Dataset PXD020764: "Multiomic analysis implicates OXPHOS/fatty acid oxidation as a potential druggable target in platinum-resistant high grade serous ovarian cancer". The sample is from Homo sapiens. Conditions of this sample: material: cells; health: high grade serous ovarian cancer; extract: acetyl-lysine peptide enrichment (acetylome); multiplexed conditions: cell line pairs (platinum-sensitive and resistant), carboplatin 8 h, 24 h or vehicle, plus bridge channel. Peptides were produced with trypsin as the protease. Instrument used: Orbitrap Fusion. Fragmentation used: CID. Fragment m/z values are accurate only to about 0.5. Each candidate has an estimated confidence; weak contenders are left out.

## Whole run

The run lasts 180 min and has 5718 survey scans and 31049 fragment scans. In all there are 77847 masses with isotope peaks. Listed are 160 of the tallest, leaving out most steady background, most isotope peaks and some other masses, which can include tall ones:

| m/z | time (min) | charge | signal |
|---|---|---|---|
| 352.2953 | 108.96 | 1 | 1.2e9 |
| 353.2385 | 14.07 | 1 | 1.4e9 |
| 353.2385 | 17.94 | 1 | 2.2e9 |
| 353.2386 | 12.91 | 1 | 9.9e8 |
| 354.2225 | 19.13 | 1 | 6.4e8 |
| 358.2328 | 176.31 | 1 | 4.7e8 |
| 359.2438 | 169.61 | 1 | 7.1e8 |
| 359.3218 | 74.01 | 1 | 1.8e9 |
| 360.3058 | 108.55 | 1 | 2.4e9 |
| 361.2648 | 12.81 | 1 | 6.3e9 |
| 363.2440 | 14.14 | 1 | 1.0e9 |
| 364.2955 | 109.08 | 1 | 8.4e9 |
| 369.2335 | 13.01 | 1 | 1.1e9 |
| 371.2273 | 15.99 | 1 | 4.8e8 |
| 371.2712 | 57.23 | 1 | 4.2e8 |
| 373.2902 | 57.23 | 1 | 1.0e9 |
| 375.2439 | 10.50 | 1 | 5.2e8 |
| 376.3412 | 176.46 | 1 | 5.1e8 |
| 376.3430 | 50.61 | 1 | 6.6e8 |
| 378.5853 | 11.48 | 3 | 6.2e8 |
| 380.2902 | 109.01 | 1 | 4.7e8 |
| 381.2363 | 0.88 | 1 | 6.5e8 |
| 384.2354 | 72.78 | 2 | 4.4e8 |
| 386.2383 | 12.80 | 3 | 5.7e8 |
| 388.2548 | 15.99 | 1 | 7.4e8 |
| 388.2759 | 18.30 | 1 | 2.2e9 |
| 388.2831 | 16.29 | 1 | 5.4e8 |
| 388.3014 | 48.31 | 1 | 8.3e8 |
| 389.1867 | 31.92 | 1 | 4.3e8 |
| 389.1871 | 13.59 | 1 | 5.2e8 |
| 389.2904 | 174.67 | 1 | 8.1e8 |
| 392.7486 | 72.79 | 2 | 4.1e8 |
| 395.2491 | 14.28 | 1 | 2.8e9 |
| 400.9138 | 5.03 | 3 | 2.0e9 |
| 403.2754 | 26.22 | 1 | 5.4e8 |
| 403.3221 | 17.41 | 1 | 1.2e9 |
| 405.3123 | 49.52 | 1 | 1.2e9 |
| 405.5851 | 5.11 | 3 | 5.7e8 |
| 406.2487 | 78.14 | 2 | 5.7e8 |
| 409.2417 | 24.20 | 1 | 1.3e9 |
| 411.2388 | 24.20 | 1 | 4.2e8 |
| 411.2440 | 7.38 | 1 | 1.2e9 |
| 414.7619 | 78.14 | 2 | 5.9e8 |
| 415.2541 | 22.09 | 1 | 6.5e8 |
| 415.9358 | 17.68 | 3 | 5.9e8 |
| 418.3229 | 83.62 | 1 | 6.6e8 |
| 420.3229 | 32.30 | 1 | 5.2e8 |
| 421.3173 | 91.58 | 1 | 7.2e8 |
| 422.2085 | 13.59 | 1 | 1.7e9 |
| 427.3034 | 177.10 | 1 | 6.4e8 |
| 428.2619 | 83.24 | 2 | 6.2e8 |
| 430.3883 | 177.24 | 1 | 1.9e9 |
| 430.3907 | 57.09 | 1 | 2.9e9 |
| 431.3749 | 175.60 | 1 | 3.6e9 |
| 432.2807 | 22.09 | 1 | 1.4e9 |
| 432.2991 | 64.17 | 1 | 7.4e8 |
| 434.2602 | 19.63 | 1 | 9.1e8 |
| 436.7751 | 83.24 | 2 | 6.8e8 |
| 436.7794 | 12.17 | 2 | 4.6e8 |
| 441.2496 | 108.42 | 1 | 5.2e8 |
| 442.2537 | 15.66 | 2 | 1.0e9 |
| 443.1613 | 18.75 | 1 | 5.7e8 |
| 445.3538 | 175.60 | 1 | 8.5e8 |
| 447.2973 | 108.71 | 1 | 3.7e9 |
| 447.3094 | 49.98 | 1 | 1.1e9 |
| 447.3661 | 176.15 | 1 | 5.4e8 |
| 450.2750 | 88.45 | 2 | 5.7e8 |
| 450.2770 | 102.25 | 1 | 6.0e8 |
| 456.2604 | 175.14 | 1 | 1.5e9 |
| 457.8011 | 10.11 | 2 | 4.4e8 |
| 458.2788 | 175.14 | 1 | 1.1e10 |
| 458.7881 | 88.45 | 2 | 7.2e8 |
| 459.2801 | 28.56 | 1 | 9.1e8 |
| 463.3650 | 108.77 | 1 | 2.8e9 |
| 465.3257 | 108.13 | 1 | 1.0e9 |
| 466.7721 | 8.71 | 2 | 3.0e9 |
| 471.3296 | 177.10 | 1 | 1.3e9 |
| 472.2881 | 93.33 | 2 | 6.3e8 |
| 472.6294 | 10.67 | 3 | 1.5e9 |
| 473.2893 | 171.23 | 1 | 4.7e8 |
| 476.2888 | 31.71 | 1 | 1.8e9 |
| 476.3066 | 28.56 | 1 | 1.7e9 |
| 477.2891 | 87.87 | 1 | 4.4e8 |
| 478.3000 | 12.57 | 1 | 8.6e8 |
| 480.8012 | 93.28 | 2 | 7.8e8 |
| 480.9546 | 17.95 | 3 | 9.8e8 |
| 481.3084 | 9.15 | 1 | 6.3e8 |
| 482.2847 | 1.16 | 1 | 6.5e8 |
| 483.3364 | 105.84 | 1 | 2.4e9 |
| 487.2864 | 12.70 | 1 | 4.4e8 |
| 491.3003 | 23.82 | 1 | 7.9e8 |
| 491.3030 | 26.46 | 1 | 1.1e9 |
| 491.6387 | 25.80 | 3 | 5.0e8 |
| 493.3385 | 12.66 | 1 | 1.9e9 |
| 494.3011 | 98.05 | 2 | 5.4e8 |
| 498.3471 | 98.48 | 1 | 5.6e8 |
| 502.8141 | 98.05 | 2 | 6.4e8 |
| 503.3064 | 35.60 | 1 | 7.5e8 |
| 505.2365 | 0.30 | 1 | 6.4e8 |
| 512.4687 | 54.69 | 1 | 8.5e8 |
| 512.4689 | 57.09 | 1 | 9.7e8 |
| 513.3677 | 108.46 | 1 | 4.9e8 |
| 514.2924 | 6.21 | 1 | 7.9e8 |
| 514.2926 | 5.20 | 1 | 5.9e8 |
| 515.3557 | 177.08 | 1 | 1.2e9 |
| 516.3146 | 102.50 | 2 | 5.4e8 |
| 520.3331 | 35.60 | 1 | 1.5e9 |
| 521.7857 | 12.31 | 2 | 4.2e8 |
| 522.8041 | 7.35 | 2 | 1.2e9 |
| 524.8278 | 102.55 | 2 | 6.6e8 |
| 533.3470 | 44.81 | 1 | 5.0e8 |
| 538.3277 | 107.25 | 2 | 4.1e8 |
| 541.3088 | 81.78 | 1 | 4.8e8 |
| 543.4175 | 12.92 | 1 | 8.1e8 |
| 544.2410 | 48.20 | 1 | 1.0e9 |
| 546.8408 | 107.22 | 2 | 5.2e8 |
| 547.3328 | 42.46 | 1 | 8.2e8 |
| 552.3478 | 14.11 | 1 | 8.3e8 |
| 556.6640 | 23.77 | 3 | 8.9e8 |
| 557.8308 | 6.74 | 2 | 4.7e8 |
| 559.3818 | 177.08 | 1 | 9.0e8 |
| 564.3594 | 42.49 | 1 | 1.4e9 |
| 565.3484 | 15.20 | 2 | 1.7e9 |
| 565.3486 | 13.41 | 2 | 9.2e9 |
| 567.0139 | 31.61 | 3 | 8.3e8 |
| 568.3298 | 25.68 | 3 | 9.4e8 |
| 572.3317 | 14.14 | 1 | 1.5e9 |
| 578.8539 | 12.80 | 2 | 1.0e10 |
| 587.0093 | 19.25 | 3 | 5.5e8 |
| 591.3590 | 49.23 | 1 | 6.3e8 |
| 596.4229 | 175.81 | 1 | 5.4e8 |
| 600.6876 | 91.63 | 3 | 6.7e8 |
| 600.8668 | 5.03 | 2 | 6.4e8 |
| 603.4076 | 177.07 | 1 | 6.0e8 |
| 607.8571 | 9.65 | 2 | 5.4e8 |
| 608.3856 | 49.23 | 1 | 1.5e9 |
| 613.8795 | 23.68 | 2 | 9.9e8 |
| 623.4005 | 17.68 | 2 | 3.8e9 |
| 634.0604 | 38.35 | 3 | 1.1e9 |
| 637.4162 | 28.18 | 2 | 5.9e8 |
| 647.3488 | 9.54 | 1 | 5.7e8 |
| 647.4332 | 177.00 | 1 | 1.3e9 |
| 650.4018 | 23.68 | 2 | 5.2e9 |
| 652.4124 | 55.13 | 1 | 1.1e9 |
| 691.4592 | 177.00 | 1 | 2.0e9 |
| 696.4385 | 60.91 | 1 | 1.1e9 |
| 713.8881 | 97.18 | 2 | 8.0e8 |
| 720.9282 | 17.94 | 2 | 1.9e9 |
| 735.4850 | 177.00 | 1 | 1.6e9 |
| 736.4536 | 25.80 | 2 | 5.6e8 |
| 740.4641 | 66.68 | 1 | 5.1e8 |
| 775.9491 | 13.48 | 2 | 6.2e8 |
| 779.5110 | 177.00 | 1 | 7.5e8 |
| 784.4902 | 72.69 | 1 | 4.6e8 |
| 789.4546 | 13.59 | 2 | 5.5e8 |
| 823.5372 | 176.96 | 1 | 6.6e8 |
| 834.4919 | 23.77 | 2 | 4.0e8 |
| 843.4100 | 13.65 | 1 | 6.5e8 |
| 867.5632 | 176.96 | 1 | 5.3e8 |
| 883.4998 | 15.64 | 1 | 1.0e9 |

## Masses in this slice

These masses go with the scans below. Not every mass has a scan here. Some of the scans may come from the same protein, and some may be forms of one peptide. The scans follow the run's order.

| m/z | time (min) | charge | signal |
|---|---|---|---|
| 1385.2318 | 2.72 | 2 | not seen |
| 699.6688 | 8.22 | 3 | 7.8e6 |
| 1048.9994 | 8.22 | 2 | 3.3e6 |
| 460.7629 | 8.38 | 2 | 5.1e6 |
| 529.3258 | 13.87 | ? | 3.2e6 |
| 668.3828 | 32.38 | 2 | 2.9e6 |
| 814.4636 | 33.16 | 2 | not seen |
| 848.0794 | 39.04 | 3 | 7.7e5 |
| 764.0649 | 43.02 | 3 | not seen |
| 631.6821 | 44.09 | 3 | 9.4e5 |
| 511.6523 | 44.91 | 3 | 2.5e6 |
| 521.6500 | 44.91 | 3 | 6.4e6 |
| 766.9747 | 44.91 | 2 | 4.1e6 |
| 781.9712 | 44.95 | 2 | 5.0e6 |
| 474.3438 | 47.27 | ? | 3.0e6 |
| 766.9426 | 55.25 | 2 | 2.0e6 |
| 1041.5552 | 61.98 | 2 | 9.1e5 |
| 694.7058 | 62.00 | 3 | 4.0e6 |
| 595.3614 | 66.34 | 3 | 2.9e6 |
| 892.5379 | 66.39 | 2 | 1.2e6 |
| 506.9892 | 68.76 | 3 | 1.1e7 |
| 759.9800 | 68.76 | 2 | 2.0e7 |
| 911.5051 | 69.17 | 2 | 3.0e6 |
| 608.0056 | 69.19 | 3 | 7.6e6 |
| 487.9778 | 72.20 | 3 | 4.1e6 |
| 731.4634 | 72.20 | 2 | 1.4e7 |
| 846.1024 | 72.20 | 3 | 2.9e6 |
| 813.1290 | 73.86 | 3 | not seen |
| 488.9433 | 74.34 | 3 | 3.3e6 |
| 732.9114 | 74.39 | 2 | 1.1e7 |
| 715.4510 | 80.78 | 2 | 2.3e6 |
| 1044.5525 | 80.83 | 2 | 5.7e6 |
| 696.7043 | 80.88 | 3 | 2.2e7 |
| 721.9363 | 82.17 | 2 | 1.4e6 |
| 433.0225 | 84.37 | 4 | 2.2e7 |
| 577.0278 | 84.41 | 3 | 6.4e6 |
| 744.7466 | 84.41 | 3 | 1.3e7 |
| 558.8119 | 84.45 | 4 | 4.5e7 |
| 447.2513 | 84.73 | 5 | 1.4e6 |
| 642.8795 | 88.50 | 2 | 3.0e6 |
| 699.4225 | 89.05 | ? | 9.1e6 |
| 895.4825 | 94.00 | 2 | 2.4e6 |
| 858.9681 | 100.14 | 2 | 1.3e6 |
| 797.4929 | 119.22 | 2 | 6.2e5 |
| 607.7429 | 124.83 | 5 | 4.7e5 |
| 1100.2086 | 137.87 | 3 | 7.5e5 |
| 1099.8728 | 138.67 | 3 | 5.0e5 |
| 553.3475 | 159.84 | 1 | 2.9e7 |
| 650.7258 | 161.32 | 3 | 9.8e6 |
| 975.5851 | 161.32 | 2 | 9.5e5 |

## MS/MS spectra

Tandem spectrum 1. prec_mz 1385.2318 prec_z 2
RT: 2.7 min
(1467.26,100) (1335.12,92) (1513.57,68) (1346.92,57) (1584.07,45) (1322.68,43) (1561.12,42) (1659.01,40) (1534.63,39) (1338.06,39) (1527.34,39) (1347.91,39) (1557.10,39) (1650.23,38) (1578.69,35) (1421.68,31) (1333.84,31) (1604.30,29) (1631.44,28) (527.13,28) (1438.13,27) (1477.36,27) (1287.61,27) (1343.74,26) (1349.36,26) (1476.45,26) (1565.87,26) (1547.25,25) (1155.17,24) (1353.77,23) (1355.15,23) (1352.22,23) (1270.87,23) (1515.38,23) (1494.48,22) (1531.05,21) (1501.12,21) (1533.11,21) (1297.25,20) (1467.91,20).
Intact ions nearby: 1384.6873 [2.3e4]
Ion assignments: none
Candidates: none found

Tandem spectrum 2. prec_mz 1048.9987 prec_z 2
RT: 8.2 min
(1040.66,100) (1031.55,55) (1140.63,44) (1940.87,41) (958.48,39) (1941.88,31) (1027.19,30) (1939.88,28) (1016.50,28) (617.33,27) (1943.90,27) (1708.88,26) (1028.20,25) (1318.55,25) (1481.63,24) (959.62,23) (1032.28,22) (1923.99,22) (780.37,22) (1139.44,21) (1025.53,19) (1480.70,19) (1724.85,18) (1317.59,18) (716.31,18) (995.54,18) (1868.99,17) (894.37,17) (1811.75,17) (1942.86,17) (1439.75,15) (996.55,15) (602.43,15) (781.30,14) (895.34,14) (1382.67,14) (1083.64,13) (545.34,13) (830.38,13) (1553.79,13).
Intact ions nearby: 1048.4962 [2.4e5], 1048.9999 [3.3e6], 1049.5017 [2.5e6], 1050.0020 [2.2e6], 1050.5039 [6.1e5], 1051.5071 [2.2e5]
Ion assignments: 617.33 = y5+, 780.37 = y6+, 894.37 = y7+, 995.54 = y8+, 1139.44 = y10+, 545.34 = b5+, 602.43 = b6+, 716.31 = b8+, 830.38 = b10+, 958.48 = b11+, 1317.59 = b15+, 1480.70 = b16+, 781.30 = y6+ isotope, 959.62 = b11+ isotope
Candidates:
1. (tmt)-GSGGGGGGGGQGSTNYGK(ac)SQR (0.90)
From: a variant or close relative of Heterogeneous nuclear ribonucleoprotein A/B (HNRNPAB, Q99729)

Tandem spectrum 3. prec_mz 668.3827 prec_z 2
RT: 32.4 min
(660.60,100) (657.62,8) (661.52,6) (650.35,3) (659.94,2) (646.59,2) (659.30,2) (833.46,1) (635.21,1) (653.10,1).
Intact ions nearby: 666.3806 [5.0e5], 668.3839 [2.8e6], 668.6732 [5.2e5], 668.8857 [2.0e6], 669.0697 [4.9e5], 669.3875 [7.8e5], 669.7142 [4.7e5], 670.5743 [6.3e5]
Ion assignments: 833.46 = b6+, 659.30 = precursor-H2O++
Candidates:
1. (tmt)-TGFQAVTGK(ac)R (0.60)
From: Eukaryotic translation initiation factor 2 subunit 2 (EIF2S2, P20042), if the peptide is right

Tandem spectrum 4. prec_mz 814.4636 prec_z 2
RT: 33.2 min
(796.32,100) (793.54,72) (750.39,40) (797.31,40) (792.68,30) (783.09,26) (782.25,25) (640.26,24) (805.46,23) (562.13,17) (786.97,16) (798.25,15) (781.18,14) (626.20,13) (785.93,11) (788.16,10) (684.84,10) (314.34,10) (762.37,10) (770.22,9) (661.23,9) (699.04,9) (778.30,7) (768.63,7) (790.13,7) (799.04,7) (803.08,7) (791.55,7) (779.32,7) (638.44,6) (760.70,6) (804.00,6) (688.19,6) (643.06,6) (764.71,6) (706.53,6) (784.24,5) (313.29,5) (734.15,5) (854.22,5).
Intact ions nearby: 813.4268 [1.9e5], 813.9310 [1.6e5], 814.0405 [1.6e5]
Ion assignments: 562.13 = y2+, 638.44 = b4+, 805.46 = precursor-H2O++
Candidates:
1. (tmt)-VATHEK(ac)EWK(tmt) (0.55)
2. (tmt)-SRFAPRGAPHFR (0.05)
Another sequence also explains some of the peaks.
From: Host cell factor 1 (HCFC1, P51610), if the peptide is right

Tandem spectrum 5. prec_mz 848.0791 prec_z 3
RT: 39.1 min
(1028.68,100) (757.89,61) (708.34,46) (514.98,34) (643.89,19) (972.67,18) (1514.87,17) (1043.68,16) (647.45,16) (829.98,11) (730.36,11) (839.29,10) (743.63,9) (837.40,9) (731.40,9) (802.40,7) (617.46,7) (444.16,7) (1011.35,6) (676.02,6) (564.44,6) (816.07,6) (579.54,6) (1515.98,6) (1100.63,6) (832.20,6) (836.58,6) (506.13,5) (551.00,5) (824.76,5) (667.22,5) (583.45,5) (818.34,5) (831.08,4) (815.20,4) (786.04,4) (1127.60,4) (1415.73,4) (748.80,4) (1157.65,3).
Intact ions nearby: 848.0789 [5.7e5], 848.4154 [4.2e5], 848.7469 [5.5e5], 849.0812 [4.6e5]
Ion assignments: 617.46 = y6+, 802.40 = y8+, 1028.68 = y10+, 514.98 = y10++, 1127.60 = y11+, 564.44 = y11++, 786.04 = y16++, 667.22 = y20+++, 730.36 = b5+, 972.67 = b7+, 1043.68 = b8+, 1100.63 = b9+, 1157.65 = b10+, 643.89 = b11++, 1415.73 = b12+, 708.34 = b12++, 1514.87 = b13+, 757.89 = b13++, 1515.98 = b13+ isotope
Candidates:
1. (tmt)-GQEADLEAGGEEVPEANGSAGK(ac)R (0.90)
From: Cell growth-regulating nucleolar protein (LYAR, Q9NX58)

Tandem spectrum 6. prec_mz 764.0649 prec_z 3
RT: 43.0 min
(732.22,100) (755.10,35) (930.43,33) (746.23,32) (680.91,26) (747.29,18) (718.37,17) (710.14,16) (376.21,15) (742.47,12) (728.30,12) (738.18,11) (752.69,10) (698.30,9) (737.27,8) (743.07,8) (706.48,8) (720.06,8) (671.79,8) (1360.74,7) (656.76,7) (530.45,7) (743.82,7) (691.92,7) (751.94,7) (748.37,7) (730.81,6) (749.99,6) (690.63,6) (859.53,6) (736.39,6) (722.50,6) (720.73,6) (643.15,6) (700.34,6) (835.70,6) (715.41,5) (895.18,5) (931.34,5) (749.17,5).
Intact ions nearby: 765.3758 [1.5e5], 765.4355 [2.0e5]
Ion assignments: 376.21 = y1+, 718.37 = y4+, 1360.74 = y10+, 680.91 = y10++, 859.53 = y11++, 895.18 = y12++, 930.43 = b6+, 700.34 = y4-H2O+, 671.79 = y10-H2O++, 931.34 = b6+ isotope
Candidates:
1. (ac)-SDQEAK(tmt)PSTEDLGDK(ac)K(tmt) (0.90)
From: Small ubiquitin-related modifier 1 (SUMO1, P63165)

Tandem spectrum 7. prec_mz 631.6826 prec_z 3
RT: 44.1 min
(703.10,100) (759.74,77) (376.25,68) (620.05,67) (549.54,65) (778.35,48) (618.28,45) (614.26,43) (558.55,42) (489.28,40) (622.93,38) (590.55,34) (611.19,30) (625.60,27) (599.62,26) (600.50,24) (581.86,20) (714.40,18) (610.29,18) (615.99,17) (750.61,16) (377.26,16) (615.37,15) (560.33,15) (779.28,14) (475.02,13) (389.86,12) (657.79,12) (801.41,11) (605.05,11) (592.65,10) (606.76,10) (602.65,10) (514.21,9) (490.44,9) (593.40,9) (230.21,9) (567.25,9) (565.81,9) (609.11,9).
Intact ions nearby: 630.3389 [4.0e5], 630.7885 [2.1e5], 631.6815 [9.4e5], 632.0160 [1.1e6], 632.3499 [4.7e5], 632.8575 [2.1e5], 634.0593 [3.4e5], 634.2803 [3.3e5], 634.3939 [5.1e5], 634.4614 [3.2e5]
Ion assignments: 376.25 = y1+, 489.28 = y2+, 618.28 = y3+, 778.35 = y4+, 389.86 = y4++, 475.02 = y5++, 590.55 = y8++, 514.21 = b2+, 714.40 = b4+, 801.41 = b5+, 558.55 = b8++, 703.10 = b10++, 759.74 = b11++, 490.44 = y2+ isotope, 779.28 = y4+ isotope
Candidates:
1. (tmt)-FHTVSGSK(ac)C(cam)EIK(tmt) (0.99)
From: Heterogeneous nuclear ribonucleoprotein A/B (HNRNPAB, Q99729)

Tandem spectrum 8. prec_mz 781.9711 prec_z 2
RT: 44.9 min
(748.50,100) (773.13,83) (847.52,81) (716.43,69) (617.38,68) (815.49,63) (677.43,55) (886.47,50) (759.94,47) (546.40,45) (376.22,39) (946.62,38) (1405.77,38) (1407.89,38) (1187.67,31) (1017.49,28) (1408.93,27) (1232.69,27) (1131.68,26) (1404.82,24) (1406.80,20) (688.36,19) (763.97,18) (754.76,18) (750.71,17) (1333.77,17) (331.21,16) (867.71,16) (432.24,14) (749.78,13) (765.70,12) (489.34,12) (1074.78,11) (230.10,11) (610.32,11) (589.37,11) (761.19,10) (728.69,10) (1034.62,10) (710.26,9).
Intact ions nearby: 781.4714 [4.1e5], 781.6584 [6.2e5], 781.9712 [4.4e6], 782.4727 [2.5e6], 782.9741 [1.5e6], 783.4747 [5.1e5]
Ion assignments: 376.22 = y1+, 546.40 = y2+, 677.43 = y3+, 748.50 = y4+, 847.52 = y5+, 946.62 = y6+, 1074.78 = y7+, 1131.68 = y8+, 1232.69 = y9+, 331.21 = b1+, 432.24 = b2+, 489.34 = b3+, 617.38 = b4+, 716.43 = b5+, 815.49 = b6+, 886.47 = b7+, 1017.49 = b8+, 1187.67 = b9+, 589.37 = a4+, 773.13 = precursor-H2O++
Candidates:
1. (tmt)-TTGQVVAMK(ac)K(tmt) (0.99)
From: Cyclin-dependent kinase 1 (CDK1, P06493)

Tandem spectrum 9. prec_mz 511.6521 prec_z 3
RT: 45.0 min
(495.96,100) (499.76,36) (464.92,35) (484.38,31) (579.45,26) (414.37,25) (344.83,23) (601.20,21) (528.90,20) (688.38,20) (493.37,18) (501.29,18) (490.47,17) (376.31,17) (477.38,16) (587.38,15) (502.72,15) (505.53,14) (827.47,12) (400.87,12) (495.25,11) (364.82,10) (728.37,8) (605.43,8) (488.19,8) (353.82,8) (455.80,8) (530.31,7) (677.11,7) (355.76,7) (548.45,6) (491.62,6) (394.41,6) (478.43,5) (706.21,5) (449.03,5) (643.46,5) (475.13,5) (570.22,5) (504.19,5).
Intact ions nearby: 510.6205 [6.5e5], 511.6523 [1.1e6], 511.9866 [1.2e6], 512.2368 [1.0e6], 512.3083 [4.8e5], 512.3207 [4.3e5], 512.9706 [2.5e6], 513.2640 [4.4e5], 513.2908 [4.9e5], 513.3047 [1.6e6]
Ion assignments: 376.31 = y1+, 477.38 = y2+, 548.45 = y3+, 605.43 = y4+, 728.37 = b4+, 364.82 = b4++, 827.47 = b5+, 414.37 = b5++, 464.92 = b6++, 493.37 = b7++, 528.90 = b8++, 579.45 = b9++, 344.83 = y5-H2O++, 394.41 = y6-H2O++, 455.80 = b6-H2O++, 484.38 = b7-H2O++, 478.43 = y2+ isotope
Candidates:
1. (tmt)-LNTK(ac)VTGATK(tmt) (0.99)
From: Dihydrolipoyl dehydrogenase, mitochondrial (DLD, P09622)

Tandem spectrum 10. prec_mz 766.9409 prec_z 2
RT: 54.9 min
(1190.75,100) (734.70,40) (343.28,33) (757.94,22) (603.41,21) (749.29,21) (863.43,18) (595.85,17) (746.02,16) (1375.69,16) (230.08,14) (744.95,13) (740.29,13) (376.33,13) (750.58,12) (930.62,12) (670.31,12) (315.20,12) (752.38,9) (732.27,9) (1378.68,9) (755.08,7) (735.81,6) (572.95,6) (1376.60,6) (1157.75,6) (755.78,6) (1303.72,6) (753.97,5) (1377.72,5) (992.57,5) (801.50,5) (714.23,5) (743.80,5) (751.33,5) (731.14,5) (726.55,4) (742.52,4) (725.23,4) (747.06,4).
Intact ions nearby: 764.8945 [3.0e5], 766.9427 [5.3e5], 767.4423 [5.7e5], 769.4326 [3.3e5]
Ion assignments: 376.33 = y1+, 603.41 = y3+, 732.27 = y4+, 863.43 = y5+, 992.57 = y6+, 1190.75 = y8+, 595.85 = y8++, 343.28 = b1+, 670.31 = b4+, 801.50 = b5+, 930.62 = b6+, 1157.75 = b8+, 315.20 = a1+, 757.94 = precursor-H2O++
Candidates:
1. (tmt)-LPTEMEGK(ac)K(tmt) (0.99)
From: Probable tRNA(His) guanylyltransferase (THG1L, Q9NWX6)

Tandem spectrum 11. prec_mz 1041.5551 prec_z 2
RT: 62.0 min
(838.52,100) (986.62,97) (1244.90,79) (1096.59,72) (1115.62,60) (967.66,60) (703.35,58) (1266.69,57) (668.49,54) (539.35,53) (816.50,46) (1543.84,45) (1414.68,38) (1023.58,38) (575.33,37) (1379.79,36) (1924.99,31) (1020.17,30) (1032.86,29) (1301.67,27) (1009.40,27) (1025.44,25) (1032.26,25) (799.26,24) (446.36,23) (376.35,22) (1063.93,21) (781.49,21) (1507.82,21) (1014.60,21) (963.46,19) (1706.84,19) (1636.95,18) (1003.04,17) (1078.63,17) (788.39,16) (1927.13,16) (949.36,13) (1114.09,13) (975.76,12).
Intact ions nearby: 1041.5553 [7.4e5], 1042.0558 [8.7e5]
Ion assignments: 376.35 = y1+, 539.35 = y2+, 668.49 = y3+, 781.49 = y4+, 838.52 = y5+, 967.66 = y6+, 1096.59 = y7+, 1266.69 = y8+, 1379.79 = y9+, 1507.82 = y10+, 1636.95 = y11+, 446.36 = b2+, 575.33 = b3+, 703.35 = b4+, 816.50 = b5+, 986.62 = b6+, 1115.62 = b7+, 1301.67 = b9+, 1414.68 = b10+, 1543.84 = b11+, 1706.84 = b12+, 1078.63 = y7-H2O+, 788.39 = a5+, 1032.86 = precursor-H2O++
Candidates:
1. (tmt)-SEEQLK(ac)EEGIEYK(tmt) (0.99)
From: Dihydrolipoyl dehydrogenase, mitochondrial (DLD, P09622)

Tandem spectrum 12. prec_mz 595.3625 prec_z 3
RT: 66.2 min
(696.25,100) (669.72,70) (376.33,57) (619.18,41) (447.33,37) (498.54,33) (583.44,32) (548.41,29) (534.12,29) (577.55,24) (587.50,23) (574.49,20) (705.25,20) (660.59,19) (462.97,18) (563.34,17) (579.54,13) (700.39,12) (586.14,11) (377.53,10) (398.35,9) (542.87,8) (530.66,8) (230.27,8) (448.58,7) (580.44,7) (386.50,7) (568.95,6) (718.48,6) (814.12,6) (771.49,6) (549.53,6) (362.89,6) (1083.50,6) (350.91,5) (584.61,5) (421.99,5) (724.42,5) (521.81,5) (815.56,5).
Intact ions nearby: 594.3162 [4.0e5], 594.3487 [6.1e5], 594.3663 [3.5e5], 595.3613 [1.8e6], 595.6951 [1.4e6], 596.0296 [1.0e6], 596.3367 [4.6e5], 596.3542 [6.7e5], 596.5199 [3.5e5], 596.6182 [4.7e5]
Ion assignments: 376.33 = y1+, 447.33 = y2+, 548.41 = y3+, 718.48 = y4+, 724.42 = b5+, 462.97 = b7++, 498.54 = b8++, 534.12 = b9++, 619.18 = b10++, 669.72 = b11++, 705.25 = b12++, 700.39 = y4-H2O+, 771.49 = y5-H2O+, 421.99 = y6-H2O++, 521.81 = y8-H2O++, 660.59 = b11-H2O++, 398.35 = b2+ or b6++, 549.53 = y3+ isotope
Candidates:
1. (tmt)-APQVVAEAAK(ac)TAK(tmt) (0.99)
From: H/ACA ribonucleoprotein complex subunit DKC1 (DKC1, O60832)

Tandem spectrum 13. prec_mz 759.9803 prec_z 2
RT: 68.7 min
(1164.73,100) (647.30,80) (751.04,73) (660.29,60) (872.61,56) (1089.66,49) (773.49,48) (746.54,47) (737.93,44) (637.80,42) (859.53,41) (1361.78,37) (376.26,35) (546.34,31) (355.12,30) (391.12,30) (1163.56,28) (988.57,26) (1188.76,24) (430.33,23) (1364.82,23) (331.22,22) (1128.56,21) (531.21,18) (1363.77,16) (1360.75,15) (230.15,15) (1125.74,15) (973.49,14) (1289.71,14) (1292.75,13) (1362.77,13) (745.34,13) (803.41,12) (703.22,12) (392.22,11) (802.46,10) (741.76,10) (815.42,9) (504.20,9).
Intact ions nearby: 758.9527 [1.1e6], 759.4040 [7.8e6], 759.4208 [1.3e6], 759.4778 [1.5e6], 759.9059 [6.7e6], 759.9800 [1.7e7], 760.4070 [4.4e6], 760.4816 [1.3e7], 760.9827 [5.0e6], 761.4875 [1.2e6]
Ion assignments: 376.26 = y1+, 546.34 = y2+, 647.30 = y3+, 746.54 = y4+, 859.53 = y5+, 988.57 = y6+, 1089.66 = y7+, 1188.76 = y8+, 331.22 = b1+, 531.21 = b3+, 660.29 = b4+, 773.49 = b5+, 872.61 = b6+, 973.49 = b7+, 1125.74 = b8-H2O+, 430.33 = b2+ or y5++, 751.04 = precursor-H2O++
Candidates:
1. (tmt)-TVTELVTK(ac)K(tmt) (0.99)
From: pre-rRNA 2'-O-ribose RNA methyltransferase FTSJ3 (FTSJ3, Q8IY81)

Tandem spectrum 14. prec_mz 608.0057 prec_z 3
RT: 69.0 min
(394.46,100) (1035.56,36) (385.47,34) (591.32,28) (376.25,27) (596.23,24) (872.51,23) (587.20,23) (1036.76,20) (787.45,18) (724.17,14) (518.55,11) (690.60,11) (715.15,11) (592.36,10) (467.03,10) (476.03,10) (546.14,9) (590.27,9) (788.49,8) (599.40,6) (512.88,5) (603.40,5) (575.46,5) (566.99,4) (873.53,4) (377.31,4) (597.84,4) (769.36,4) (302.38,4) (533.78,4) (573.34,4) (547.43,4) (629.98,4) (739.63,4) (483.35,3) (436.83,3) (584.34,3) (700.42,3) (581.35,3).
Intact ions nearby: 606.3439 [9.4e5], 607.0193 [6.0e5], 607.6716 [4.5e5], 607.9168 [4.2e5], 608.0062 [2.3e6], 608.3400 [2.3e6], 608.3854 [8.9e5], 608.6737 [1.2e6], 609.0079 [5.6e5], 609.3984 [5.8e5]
Ion assignments: 376.25 = y1+, 603.40 = y3+, 302.38 = y3++, 690.60 = y4+, 787.45 = y5+, 394.46 = y5++, 476.03 = y6++, 533.78 = y7++, 597.84 = y8++, 872.51 = b6+, 436.83 = b6++, 1035.56 = b7+, 518.55 = b7++, 566.99 = b8++, 724.17 = b11++, 629.98 = b10-H2O++, 715.15 = b11-H2O++, 377.31 = y1+ isotope, 788.49 = y5+ isotope, 873.53 = b6+ isotope, 1036.76 = b7+ isotope
Candidates:
1. (tmt)-LDLGEDYPSGK(ac)K(tmt) (0.99)
From: ATP-dependent RNA helicase DHX15 (DHX15, O43143)

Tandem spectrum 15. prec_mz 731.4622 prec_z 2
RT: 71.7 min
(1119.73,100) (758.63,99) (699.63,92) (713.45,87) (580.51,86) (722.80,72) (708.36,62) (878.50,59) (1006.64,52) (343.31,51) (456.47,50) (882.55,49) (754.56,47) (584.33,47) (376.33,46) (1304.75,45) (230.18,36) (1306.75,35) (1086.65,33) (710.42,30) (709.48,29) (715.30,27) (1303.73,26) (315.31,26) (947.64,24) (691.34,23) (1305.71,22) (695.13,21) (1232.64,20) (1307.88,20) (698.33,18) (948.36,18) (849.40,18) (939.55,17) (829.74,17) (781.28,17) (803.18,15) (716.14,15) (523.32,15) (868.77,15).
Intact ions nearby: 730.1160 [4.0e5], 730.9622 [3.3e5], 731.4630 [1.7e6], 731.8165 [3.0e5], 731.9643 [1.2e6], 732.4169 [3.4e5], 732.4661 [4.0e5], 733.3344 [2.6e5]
Ion assignments: 376.33 = y1+, 523.32 = y2+, 580.51 = y3+, 708.36 = y4+, 878.50 = y5+, 1006.64 = y6+, 1119.73 = y7+, 343.31 = b1+, 456.47 = b2+, 584.33 = b3+, 754.56 = b4+, 882.55 = b5+, 939.55 = b6+, 1086.65 = b7+, 691.34 = y4-NH3+, 315.31 = a1+, 722.80 = precursor-H2O++, 709.48 = y4+ isotope
Candidates:
1. (tmt)-ILQK(ac)QGFK(tmt) (0.99)
From: Dihydrolipoyl dehydrogenase, mitochondrial (DLD, P09622)

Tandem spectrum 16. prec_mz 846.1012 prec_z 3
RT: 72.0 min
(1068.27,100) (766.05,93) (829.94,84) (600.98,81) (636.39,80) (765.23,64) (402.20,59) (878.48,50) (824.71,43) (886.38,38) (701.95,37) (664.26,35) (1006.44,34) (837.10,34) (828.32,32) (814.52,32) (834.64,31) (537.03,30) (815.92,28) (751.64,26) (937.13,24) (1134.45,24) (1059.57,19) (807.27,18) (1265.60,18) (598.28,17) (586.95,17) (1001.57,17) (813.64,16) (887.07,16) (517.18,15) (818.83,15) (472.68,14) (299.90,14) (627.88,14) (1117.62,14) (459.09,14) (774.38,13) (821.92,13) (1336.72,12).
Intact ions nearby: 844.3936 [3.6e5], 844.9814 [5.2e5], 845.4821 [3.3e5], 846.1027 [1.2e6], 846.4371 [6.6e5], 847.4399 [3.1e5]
Ion assignments: 402.20 = y3+, 517.18 = y4+, 664.26 = y5+, 765.23 = y6+, 878.48 = y7+, 1006.44 = y8+, 1134.45 = y9+, 1265.60 = y10+, 1336.72 = y11+, 598.28 = b3+, 299.90 = b3++, 472.68 = b6++, 537.03 = b7++, 600.98 = b8++, 636.39 = b9++, 701.95 = b10++, 766.05 = b11++, 829.94 = b12++, 886.38 = b13++, 937.13 = b14++, 1068.27 = b16++, 1001.57 = b15-H2O++
Candidates:
1. (tmt)-RPDFAQQQAMQQLTFDGK(ac)R (0.99)
From: pre-mRNA 3' end processing protein WDR33 (WDR33, Q9C0J8)

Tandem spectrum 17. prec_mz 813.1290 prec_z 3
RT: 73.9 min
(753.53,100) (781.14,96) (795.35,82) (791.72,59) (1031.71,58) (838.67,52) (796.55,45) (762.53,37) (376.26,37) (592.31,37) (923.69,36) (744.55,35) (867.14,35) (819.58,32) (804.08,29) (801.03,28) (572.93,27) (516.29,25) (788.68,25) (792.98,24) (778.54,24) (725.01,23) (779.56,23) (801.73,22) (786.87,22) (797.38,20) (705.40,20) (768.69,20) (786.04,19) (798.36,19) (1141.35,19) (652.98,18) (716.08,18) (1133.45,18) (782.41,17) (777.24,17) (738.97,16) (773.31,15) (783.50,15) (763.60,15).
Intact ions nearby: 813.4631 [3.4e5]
Ion assignments: 376.26 = y1+, 592.31 = y3+, 705.40 = y4+, 762.53 = y5+, 819.58 = y6+, 516.29 = b7++, 572.93 = b8++, 652.98 = b9++, 725.01 = b11++, 753.53 = b12++, 838.67 = b14++, 867.14 = b15++, 923.69 = b16++, 716.08 = b11-H2O++, 801.03 = b13-H2O++, 744.55 = b12-H2O++ or y5-H2O+, 1031.71 = b7+ or b18++, 763.60 = y5+ isotope
Candidates:
1. (tmt)-HRPQVAIIC(cam)GSGLGGLTDK(tmt) (0.99)
From: Purine nucleoside phosphorylase (PNP, P00491)

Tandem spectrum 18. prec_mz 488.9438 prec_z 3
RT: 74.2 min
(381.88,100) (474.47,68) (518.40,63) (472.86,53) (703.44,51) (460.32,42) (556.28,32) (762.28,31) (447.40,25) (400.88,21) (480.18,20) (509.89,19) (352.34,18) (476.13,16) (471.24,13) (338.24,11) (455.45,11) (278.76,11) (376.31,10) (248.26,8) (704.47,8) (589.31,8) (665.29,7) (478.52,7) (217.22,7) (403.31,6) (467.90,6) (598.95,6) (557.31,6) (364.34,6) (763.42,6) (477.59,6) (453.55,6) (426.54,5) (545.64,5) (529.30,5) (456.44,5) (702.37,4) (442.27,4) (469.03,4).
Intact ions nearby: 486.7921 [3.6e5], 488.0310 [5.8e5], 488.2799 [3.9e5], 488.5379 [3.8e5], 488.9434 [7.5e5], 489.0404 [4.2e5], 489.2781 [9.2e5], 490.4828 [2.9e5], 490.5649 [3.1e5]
Ion assignments: 376.31 = y3+, 447.40 = y4+, 518.40 = y5+, 665.29 = y6+, 762.28 = y7+, 381.88 = y7++, 455.45 = y8++, 556.28 = b3+, 278.76 = b3++, 703.44 = b4+, 352.34 = b4++, 400.88 = b5++, 474.47 = b6++, 509.89 = b7++, 557.31 = b3+ isotope, 704.47 = b4+ isotope, 763.42 = y7+ isotope
Candidates:
1. (tmt)-VGK(ac)FPFAANSR (0.99)
From: Dihydrolipoyl dehydrogenase, mitochondrial (DLD, P09622)

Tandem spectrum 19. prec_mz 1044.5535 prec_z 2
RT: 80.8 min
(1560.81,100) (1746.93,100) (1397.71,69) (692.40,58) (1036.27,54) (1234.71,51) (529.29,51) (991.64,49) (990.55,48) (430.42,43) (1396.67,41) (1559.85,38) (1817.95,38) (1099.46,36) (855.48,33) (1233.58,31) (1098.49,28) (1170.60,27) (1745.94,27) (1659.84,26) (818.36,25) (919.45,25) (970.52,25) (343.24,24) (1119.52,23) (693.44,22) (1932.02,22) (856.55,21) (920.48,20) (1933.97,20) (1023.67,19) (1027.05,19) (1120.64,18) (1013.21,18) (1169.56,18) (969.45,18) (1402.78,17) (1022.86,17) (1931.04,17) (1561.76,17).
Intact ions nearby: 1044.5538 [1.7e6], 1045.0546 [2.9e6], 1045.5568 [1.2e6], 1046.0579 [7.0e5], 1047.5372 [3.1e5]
Ion assignments: 818.36 = y7+, 919.45 = y8+, 990.55 = y9+, 1119.52 = y10+, 1233.58 = y11+, 1396.67 = y12+, 1559.85 = y13+, 1745.94 = y15+, 343.24 = b1+, 430.42 = b2+, 529.29 = b3+, 692.40 = b4+, 855.48 = b5+, 969.45 = b6+, 1098.49 = b7+, 1169.56 = b8+, 693.44 = b4+ isotope, 856.55 = b5+ isotope, 1120.64 = y10+ isotope
Candidates:
1. (tmt)-ISVYYNEATGGK(ac)YVPR (0.99)
From: Tubulin beta chain (TUBB, P07437)

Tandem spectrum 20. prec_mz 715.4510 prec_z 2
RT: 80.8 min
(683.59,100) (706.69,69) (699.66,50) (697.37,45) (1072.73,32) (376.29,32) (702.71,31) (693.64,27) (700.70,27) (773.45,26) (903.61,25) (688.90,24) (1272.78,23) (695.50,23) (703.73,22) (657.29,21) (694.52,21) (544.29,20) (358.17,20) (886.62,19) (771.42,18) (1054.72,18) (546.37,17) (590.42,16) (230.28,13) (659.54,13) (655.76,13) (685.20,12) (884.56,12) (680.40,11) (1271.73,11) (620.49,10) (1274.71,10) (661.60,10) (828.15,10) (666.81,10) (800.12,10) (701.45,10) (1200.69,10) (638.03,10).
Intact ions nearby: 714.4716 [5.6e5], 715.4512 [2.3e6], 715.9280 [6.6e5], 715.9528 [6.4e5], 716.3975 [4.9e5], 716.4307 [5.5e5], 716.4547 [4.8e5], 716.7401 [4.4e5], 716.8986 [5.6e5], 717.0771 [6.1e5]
Ion assignments: 376.29 = y1+, 546.37 = y2+, 659.54 = y3+, 773.45 = y4+, 886.62 = y5+, 1072.73 = y6+, 358.17 = b1+, 544.29 = b2+, 657.29 = b3+, 771.42 = b4+, 884.56 = b5+, 706.69 = precursor-H2O++
Candidates:
1. (tmt)-QWINLK(ac)K(tmt) (0.99)
From: ERI1 exoribonuclease 3 (ERI3, O43414)

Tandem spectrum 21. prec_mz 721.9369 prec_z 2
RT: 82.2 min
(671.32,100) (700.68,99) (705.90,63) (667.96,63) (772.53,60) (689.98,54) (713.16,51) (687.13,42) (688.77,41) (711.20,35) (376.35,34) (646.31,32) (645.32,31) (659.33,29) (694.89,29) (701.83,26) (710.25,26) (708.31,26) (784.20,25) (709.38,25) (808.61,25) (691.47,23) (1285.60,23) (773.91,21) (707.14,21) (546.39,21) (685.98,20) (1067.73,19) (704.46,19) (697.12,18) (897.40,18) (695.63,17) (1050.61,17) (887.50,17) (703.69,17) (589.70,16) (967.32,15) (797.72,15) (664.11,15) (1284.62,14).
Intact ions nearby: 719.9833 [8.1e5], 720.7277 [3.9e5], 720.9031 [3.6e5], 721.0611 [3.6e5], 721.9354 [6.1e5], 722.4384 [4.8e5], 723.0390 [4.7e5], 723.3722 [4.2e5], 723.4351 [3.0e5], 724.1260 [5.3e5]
Ion assignments: 376.35 = y1+, 546.39 = y2+, 659.33 = y3+, 772.53 = y4+, 887.50 = y5+, 1050.61 = y6+, 671.32 = b3+, 784.20 = b4+, 897.40 = b5+, 1067.73 = b6+, 713.16 = precursor-H2O++
Candidates:
1. (tmt)-YYDILK(ac)K(tmt) (0.80)
2. (tmt)-YYDIIK(ac)K(tmt) (0.15)
I/L variants: identical fragment masses.
From: ATP-dependent RNA helicase DHX15 (DHX15, O43143) (or a close relative)

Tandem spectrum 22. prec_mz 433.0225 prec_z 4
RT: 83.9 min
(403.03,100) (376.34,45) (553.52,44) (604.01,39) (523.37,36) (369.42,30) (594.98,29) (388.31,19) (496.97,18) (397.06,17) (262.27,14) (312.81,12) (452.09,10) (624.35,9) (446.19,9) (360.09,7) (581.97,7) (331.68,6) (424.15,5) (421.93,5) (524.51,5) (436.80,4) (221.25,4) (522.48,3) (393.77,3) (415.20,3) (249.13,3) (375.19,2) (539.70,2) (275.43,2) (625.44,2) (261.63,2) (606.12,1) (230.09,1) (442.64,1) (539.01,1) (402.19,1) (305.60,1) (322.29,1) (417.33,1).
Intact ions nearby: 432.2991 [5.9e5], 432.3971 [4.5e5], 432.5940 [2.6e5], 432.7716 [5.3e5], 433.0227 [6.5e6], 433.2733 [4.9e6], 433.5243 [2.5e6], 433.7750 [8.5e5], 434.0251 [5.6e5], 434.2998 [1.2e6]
Ion assignments: 376.34 = y1+, 523.37 = y2+, 262.27 = y2++, 624.35 = y3+, 312.81 = y3++, 496.97 = b6++, 553.52 = b7++, 604.01 = b8++, 403.03 = b8+++, 452.09 = b9+++, 369.42 = y4++ or b7+++, 524.51 = y2+ isotope, 625.44 = y3+ isotope
Candidates:
1. (tmt)-RRGFVFITFK(tmt) (0.98)
From: Heterogeneous nuclear ribonucleoprotein A/B (HNRNPAB, Q99729)

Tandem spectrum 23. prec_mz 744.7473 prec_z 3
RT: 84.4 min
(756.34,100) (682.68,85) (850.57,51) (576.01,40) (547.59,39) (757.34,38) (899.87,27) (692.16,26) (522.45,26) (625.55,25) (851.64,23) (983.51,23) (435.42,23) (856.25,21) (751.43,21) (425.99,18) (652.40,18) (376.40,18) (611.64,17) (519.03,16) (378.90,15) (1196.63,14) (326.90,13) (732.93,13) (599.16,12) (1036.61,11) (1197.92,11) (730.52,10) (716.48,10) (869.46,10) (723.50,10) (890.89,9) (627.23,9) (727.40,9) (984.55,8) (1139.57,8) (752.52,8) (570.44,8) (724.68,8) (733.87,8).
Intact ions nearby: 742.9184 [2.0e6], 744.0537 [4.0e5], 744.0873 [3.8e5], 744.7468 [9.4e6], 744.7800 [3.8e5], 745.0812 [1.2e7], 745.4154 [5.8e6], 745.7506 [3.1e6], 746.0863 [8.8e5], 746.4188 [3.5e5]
Ion assignments: 756.34 = y6+, 378.90 = y6++, 869.46 = y7+, 983.51 = y8+, 1139.57 = y10+, 570.44 = y10++, 1196.63 = y11+, 599.16 = y11++, 692.16 = y12++, 652.40 = b4+, 326.90 = b4++, 751.43 = b5+, 376.40 = b5++, 850.57 = b6+, 425.99 = b6++, 1036.61 = b7+, 519.03 = b7++, 547.59 = b8++, 576.01 = b9++, 625.55 = b10++, 682.68 = b11++, 856.25 = b14++, 899.87 = b15++, 723.50 = a5+, 435.42 = y7++ or y3+, 752.52 = b5+ isotope, 757.34 = y6+ isotope, 851.64 = b6+ isotope, 984.55 = y8+ isotope
Candidates:
1. (tmt)-HTIAVVWGGVNIPHSPYR (0.99)
From: Filamin-B (FLNB, O75369)

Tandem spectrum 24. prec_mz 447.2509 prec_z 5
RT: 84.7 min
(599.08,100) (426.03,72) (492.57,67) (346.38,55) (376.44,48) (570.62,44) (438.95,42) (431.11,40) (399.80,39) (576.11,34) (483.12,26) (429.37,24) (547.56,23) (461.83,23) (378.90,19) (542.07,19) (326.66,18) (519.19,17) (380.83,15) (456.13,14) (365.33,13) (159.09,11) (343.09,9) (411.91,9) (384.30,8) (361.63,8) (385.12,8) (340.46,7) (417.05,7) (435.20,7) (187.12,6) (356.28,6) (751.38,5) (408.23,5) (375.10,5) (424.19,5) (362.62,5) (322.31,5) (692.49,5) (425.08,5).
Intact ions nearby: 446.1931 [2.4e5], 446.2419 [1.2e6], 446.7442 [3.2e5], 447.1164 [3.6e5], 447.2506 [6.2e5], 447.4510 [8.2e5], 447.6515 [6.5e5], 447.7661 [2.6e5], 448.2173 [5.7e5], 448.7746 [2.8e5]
The same neutral mass as scan 23, in a different charge state and at about the same time. The peaks in common include that scan's b5++, b6++, b7++, b8++, b9++, y6++, y10++ and y11++.
Ion assignments: 435.20 = y3+, 378.90 = y6++, 492.57 = y8++, 542.07 = y9++, 361.63 = y9+++, 570.62 = y10++, 380.83 = y10+++, 599.08 = y11++, 399.80 = y11+++, 461.83 = y12+++, 326.66 = b4++, 751.38 = b5+, 376.44 = b5++, 426.03 = b6++, 519.19 = b7++, 547.56 = b8++, 576.11 = b9++, 159.09 = imm(W)
Candidates:
1. (tmt)-HTIAVVWGGVNIPHSPYR (0.99)
From: Filamin-B (FLNB, O75369)

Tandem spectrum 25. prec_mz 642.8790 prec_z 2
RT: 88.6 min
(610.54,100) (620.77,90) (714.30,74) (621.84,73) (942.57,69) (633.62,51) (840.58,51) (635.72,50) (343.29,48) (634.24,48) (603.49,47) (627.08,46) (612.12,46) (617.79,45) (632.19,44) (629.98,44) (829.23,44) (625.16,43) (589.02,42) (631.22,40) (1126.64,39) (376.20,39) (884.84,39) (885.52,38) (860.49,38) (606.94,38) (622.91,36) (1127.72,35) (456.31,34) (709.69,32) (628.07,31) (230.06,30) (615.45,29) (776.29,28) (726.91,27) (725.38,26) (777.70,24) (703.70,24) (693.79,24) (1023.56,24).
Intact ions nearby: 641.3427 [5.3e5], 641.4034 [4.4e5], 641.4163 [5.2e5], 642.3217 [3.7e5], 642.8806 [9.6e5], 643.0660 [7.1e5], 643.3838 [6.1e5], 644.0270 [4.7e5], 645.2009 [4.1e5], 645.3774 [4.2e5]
Ion assignments: 829.23 = y7+, 942.57 = y8+, 343.29 = b1+, 456.31 = b2+, 603.49 = b3+, 860.49 = b6+, 1023.56 = b7+, 633.62 = precursor-H2O++
Candidates:
1. (tmt)-LIFTVGYSR (0.98)
From: E3 ubiquitin-protein ligase DTX3L (DTX3L, Q8TDB6)

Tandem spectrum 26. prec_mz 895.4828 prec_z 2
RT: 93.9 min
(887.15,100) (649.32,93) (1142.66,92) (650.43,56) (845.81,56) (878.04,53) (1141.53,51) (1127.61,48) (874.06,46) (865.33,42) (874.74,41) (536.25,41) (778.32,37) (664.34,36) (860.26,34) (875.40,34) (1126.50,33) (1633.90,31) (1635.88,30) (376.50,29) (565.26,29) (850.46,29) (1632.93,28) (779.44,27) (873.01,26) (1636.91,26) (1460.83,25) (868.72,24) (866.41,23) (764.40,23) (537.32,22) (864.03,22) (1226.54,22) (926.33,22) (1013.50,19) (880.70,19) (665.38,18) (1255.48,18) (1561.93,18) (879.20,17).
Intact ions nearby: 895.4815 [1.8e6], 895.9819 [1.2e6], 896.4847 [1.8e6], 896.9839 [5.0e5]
Ion assignments: 536.25 = y2+, 649.32 = y3+, 764.40 = y4+, 865.33 = y5+, 1126.50 = y7+, 565.26 = b3+, 664.34 = b4+, 778.32 = b5+, 1141.53 = b8+, 1226.54 = a9+, 665.38 = b4+ isotope, 866.41 = y5+ isotope
Candidates:
1. (tmt)-TSFVNFTDIC(cam)K(tmt) (0.99)
From: Eukaryotic translation initiation factor 2 subunit 2 (EIF2S2, P20042)

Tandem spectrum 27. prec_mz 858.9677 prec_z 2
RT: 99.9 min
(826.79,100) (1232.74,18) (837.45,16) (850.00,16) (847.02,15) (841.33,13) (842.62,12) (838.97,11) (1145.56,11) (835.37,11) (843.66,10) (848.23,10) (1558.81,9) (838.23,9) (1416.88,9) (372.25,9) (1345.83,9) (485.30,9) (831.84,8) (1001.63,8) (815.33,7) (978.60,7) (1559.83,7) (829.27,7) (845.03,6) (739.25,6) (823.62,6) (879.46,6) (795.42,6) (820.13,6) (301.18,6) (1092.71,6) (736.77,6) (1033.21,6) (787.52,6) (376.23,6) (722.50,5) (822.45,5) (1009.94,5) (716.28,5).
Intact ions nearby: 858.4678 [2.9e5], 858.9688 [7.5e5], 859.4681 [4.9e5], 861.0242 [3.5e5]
Ion assignments: 739.25 = y6+, 1001.63 = y8+, 1145.56 = y10+, 1232.74 = y11+, 1345.83 = y12+, 1416.88 = y13+, 301.18 = b1+, 372.25 = b2+, 485.30 = b3+, 716.28 = b6+, 879.46 = b7+, 978.60 = b8+, 1092.71 = b9+, 722.50 = y6-NH3+, 850.00 = precursor-H2O++
Candidates:
1. (tmt)-AALSGSYVNFGVFR (0.99)
From: Exportin-7 (XPO7, Q9UIA9)

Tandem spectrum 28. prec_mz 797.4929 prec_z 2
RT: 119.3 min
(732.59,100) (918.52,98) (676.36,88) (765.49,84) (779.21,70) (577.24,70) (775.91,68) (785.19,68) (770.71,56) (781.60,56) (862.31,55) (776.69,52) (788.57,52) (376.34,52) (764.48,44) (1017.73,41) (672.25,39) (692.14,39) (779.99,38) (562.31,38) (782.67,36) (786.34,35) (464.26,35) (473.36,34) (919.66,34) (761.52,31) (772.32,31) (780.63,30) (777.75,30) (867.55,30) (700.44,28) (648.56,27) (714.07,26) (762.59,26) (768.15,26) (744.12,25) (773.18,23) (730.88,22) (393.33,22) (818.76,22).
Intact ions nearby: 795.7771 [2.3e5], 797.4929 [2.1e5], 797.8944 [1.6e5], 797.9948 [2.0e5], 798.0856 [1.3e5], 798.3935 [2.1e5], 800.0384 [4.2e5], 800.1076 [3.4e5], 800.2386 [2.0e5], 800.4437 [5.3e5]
Ion assignments: 376.34 = y1+, 562.31 = y3+, 732.59 = y5+, 918.52 = y6+, 1017.73 = y7+, 393.33 = b1+, 464.26 = b2+, 577.24 = b3+, 676.36 = b4+, 862.31 = b5+, 648.56 = a4+, 788.57 = precursor-H2O++, 919.66 = y6+ isotope
Candidates:
1. (tmt)-YALVWGLSVK(tmt) (0.99)
From: Developmentally-regulated GTP-binding protein 1 (DRG1, Q9Y295)

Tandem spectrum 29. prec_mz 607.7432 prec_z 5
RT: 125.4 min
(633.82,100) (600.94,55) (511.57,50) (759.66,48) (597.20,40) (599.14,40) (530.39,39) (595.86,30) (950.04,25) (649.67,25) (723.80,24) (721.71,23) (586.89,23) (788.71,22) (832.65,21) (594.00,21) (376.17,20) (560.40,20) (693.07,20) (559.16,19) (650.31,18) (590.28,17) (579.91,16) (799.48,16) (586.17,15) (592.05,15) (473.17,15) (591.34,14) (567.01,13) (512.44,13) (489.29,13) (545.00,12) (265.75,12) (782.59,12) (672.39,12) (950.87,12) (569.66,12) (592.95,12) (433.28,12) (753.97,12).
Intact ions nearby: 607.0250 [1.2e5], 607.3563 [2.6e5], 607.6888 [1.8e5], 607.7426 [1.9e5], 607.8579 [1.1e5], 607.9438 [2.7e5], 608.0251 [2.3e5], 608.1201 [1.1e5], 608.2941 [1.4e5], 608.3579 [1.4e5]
Ion assignments: none
Candidates: no peptide assigned

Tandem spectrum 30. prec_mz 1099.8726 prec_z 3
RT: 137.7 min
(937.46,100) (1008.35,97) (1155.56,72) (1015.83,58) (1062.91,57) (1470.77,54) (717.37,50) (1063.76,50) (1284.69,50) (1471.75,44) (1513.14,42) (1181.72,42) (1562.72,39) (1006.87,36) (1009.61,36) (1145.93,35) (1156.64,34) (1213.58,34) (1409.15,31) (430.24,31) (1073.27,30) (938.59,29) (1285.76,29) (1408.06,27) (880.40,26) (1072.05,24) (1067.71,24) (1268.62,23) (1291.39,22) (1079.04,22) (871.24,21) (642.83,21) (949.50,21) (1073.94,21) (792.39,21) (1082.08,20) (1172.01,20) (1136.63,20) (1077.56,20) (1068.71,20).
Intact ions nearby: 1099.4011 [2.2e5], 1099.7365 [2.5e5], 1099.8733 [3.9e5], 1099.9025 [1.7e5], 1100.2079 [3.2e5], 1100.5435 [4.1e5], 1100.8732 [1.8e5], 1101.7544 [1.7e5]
Ion assignments: 717.37 = y6+, 880.40 = y7+, 937.46 = y8+, 1008.35 = y9+, 1155.56 = y10+, 1268.62 = y11+, 871.24 = y16++, 430.24 = b2+, 1213.58 = b9+, 1284.69 = b10+, 642.83 = b10++, 1470.77 = b11+, 1015.83 = b17++, 1072.05 = b18++, 1145.93 = b19++, 1291.39 = b22++, 1513.14 = b26++, 1562.72 = b27++, 1062.91 = b18-H2O++, 1136.63 = b19-H2O++, 1172.01 = b20-H2O++, 938.59 = y8+ isotope, 1156.64 = y10+ isotope, 1285.76 = b10+ isotope, 1471.75 = b11+ isotope
Candidates:
1. (tmt)-AEPPQC(cam)TSLAWSADGQTLFAGYTDNLVR (0.90)
From: Small ribosomal subunit protein RACK1 (RACK1, P63244)

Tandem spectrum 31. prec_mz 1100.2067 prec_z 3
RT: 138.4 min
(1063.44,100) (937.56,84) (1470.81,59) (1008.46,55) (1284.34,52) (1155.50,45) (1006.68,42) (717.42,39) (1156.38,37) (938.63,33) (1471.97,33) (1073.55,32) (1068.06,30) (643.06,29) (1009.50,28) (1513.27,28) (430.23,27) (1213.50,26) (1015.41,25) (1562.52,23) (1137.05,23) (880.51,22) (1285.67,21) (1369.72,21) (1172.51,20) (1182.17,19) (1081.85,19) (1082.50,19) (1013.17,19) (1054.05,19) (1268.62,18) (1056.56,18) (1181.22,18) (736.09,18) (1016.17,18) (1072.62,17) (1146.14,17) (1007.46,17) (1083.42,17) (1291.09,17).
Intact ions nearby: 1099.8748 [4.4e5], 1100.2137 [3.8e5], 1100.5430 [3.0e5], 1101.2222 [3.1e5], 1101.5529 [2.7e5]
Ion assignments: 717.42 = y6+, 880.51 = y7+, 937.56 = y8+, 1008.46 = y9+, 1155.50 = y10+, 1268.62 = y11+, 1369.72 = y12+, 430.23 = b2+, 1213.50 = b9+, 643.06 = b10++, 1470.81 = b11+, 736.09 = b11++, 1015.41 = b17++, 1181.22 = b20++, 1291.09 = b22++, 1562.52 = b27++, 1082.50 = b8-H2O+, 1006.68 = b17-H2O++, 938.63 = y8+ isotope, 1009.50 = y9+ isotope, 1156.38 = y10+ isotope, 1471.97 = b11+ isotope
Candidates:
1. (tmt)-AEPPQC(cam)TSLAWSADGQTLFAGYTDNLVR as its M+1 isotope (0.90)
From: Small ribosomal subunit protein RACK1 (RACK1, P63244)

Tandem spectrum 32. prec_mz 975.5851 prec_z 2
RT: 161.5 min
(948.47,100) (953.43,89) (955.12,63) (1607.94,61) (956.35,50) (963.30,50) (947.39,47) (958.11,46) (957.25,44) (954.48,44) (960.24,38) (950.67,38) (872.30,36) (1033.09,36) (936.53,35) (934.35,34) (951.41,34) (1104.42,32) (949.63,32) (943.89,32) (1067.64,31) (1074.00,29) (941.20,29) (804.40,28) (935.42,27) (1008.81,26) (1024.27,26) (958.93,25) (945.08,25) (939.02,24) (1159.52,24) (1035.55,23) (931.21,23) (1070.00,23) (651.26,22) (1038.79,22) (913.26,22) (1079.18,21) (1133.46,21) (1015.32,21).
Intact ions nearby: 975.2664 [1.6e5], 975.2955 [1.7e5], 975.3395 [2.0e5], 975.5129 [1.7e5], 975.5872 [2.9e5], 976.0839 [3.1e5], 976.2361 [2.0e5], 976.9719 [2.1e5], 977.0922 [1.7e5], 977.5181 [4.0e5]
Ion assignments: 651.26 = y3+, 1159.52 = y7+, 1607.94 = y11+, 804.40 = y11++
Candidates:
1. (tmt)-IPTHLFTFIQFK(tmt) (0.90)
From: RNA-binding protein RO60 (RO60, P10155)

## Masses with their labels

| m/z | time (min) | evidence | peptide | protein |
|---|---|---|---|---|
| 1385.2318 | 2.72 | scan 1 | not assigned | - |
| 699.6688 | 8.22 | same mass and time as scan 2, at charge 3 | (tmt)-GSGGGGGGGGQGSTNYGK(ac)SQR | a variant or close relative of HNRNPAB |
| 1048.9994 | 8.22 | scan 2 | (tmt)-GSGGGGGGGGQGSTNYGK(ac)SQR | a variant or close relative of HNRNPAB |
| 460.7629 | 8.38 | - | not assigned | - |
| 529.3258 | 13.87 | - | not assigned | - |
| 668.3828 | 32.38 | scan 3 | (tmt)-TGFQAVTGK(ac)R (uncertain) | EIF2S2, if the peptide is right |
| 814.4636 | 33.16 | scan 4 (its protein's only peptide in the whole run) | (tmt)-VATHEK(ac)EWK(tmt) (uncertain) | HCFC1, if the peptide is right (rests on one peptide) |
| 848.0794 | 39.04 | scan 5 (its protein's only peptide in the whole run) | (tmt)-GQEADLEAGGEEVPEANGSAGK(ac)R | LYAR (rests on one peptide) |
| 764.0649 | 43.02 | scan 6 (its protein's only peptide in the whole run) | (ac)-SDQEAK(tmt)PSTEDLGDK(ac)K(tmt) | SUMO1 (rests on one peptide) |
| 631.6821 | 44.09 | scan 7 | (tmt)-FHTVSGSK(ac)C(cam)EIK(tmt) | HNRNPAB |
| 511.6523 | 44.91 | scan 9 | (tmt)-LNTK(ac)VTGATK(tmt) | DLD |
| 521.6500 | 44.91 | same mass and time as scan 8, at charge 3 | (tmt)-TTGQVVAMK(ac)K(tmt) | CDK1 |
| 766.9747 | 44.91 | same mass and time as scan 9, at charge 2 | (tmt)-LNTK(ac)VTGATK(tmt) | DLD |
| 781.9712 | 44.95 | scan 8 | (tmt)-TTGQVVAMK(ac)K(tmt) | CDK1 |
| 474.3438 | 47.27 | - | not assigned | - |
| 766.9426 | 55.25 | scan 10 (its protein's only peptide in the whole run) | (tmt)-LPTEMEGK(ac)K(tmt) | THG1L (rests on one peptide) |
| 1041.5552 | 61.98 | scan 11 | (tmt)-SEEQLK(ac)EEGIEYK(tmt) | DLD |
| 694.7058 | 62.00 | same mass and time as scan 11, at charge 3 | (tmt)-SEEQLK(ac)EEGIEYK(tmt) | DLD |
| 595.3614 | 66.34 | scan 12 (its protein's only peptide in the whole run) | (tmt)-APQVVAEAAK(ac)TAK(tmt) | DKC1 (rests on one peptide) |
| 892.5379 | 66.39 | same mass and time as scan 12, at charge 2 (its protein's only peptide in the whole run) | (tmt)-APQVVAEAAK(ac)TAK(tmt) | DKC1 (rests on one peptide) |
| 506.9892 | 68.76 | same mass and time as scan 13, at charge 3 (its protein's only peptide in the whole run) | (tmt)-TVTELVTK(ac)K(tmt) | FTSJ3 (rests on one peptide) |
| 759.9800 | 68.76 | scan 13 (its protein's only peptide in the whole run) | (tmt)-TVTELVTK(ac)K(tmt) | FTSJ3 (rests on one peptide) |
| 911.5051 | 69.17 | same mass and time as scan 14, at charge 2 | (tmt)-LDLGEDYPSGK(ac)K(tmt) | DHX15 |
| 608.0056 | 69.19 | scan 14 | (tmt)-LDLGEDYPSGK(ac)K(tmt) | DHX15 |
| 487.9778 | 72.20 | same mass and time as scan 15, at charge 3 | (tmt)-ILQK(ac)QGFK(tmt) | DLD |
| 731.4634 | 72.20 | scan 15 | (tmt)-ILQK(ac)QGFK(tmt) | DLD |
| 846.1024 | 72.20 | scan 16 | (tmt)-RPDFAQQQAMQQLTFDGK(ac)R | WDR33 |
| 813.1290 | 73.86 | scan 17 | (tmt)-HRPQVAIIC(cam)GSGLGGLTDK(tmt) | PNP |
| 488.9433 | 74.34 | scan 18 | (tmt)-VGK(ac)FPFAANSR | DLD |
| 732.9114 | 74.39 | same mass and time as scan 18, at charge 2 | (tmt)-VGK(ac)FPFAANSR | DLD |
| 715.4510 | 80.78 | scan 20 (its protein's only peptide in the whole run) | (tmt)-QWINLK(ac)K(tmt) | ERI3 (rests on one peptide) |
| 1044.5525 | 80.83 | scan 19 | (tmt)-ISVYYNEATGGK(ac)YVPR | TUBB |
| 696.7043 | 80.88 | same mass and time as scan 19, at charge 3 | (tmt)-ISVYYNEATGGK(ac)YVPR | TUBB |
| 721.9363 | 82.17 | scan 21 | (tmt)-YYDILK(ac)K(tmt) (I or L uncertain) | DHX15 (or a close relative) |
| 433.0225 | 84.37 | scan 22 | (tmt)-RRGFVFITFK(tmt) | HNRNPAB |
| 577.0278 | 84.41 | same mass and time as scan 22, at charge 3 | (tmt)-RRGFVFITFK(tmt) | HNRNPAB |
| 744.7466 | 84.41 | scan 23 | (tmt)-HTIAVVWGGVNIPHSPYR | FLNB |
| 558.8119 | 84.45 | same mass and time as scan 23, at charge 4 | (tmt)-HTIAVVWGGVNIPHSPYR | FLNB |
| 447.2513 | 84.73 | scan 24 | (tmt)-HTIAVVWGGVNIPHSPYR | FLNB |
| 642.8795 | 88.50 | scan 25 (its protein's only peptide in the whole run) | (tmt)-LIFTVGYSR | DTX3L (rests on one peptide) |
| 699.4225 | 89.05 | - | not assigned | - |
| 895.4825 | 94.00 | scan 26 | (tmt)-TSFVNFTDIC(cam)K(tmt) | EIF2S2 |
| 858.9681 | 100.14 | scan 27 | (tmt)-AALSGSYVNFGVFR | XPO7 |
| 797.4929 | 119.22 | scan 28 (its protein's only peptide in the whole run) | (tmt)-YALVWGLSVK(tmt) | DRG1 (rests on one peptide) |
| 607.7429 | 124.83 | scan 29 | not assigned | - |
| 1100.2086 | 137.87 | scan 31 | (tmt)-AEPPQC(cam)TSLAWSADGQTLFAGYTDNLVR as its M+1 isotope | RACK1 |
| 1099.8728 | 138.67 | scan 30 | (tmt)-AEPPQC(cam)TSLAWSADGQTLFAGYTDNLVR | RACK1 |
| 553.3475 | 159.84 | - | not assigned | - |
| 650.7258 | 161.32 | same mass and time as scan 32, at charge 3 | (tmt)-IPTHLFTFIQFK(tmt) | RO60 |
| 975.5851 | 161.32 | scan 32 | (tmt)-IPTHLFTFIQFK(tmt) | RO60 |

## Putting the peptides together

- Scans 2, 7 and 22: 3 peptides of Heterogeneous nuclear ribonucleoprotein A/B (HNRNPAB, Q99729) or of its close relatives.
- Scans 9, 11, 15 and 18: 4 peptides of Dihydrolipoyl dehydrogenase, mitochondrial (DLD, P09622). These scans cover residues 264-271, 274-283 and 405-428 of its 509 residues.
- Scans 14 and 21: 2 peptides of ATP-dependent RNA helicase DHX15 (DHX15, O43143). These scans cover residues 7-18 and 127-133 of its 795 residues. 1 of the peptides could also come from a close relative.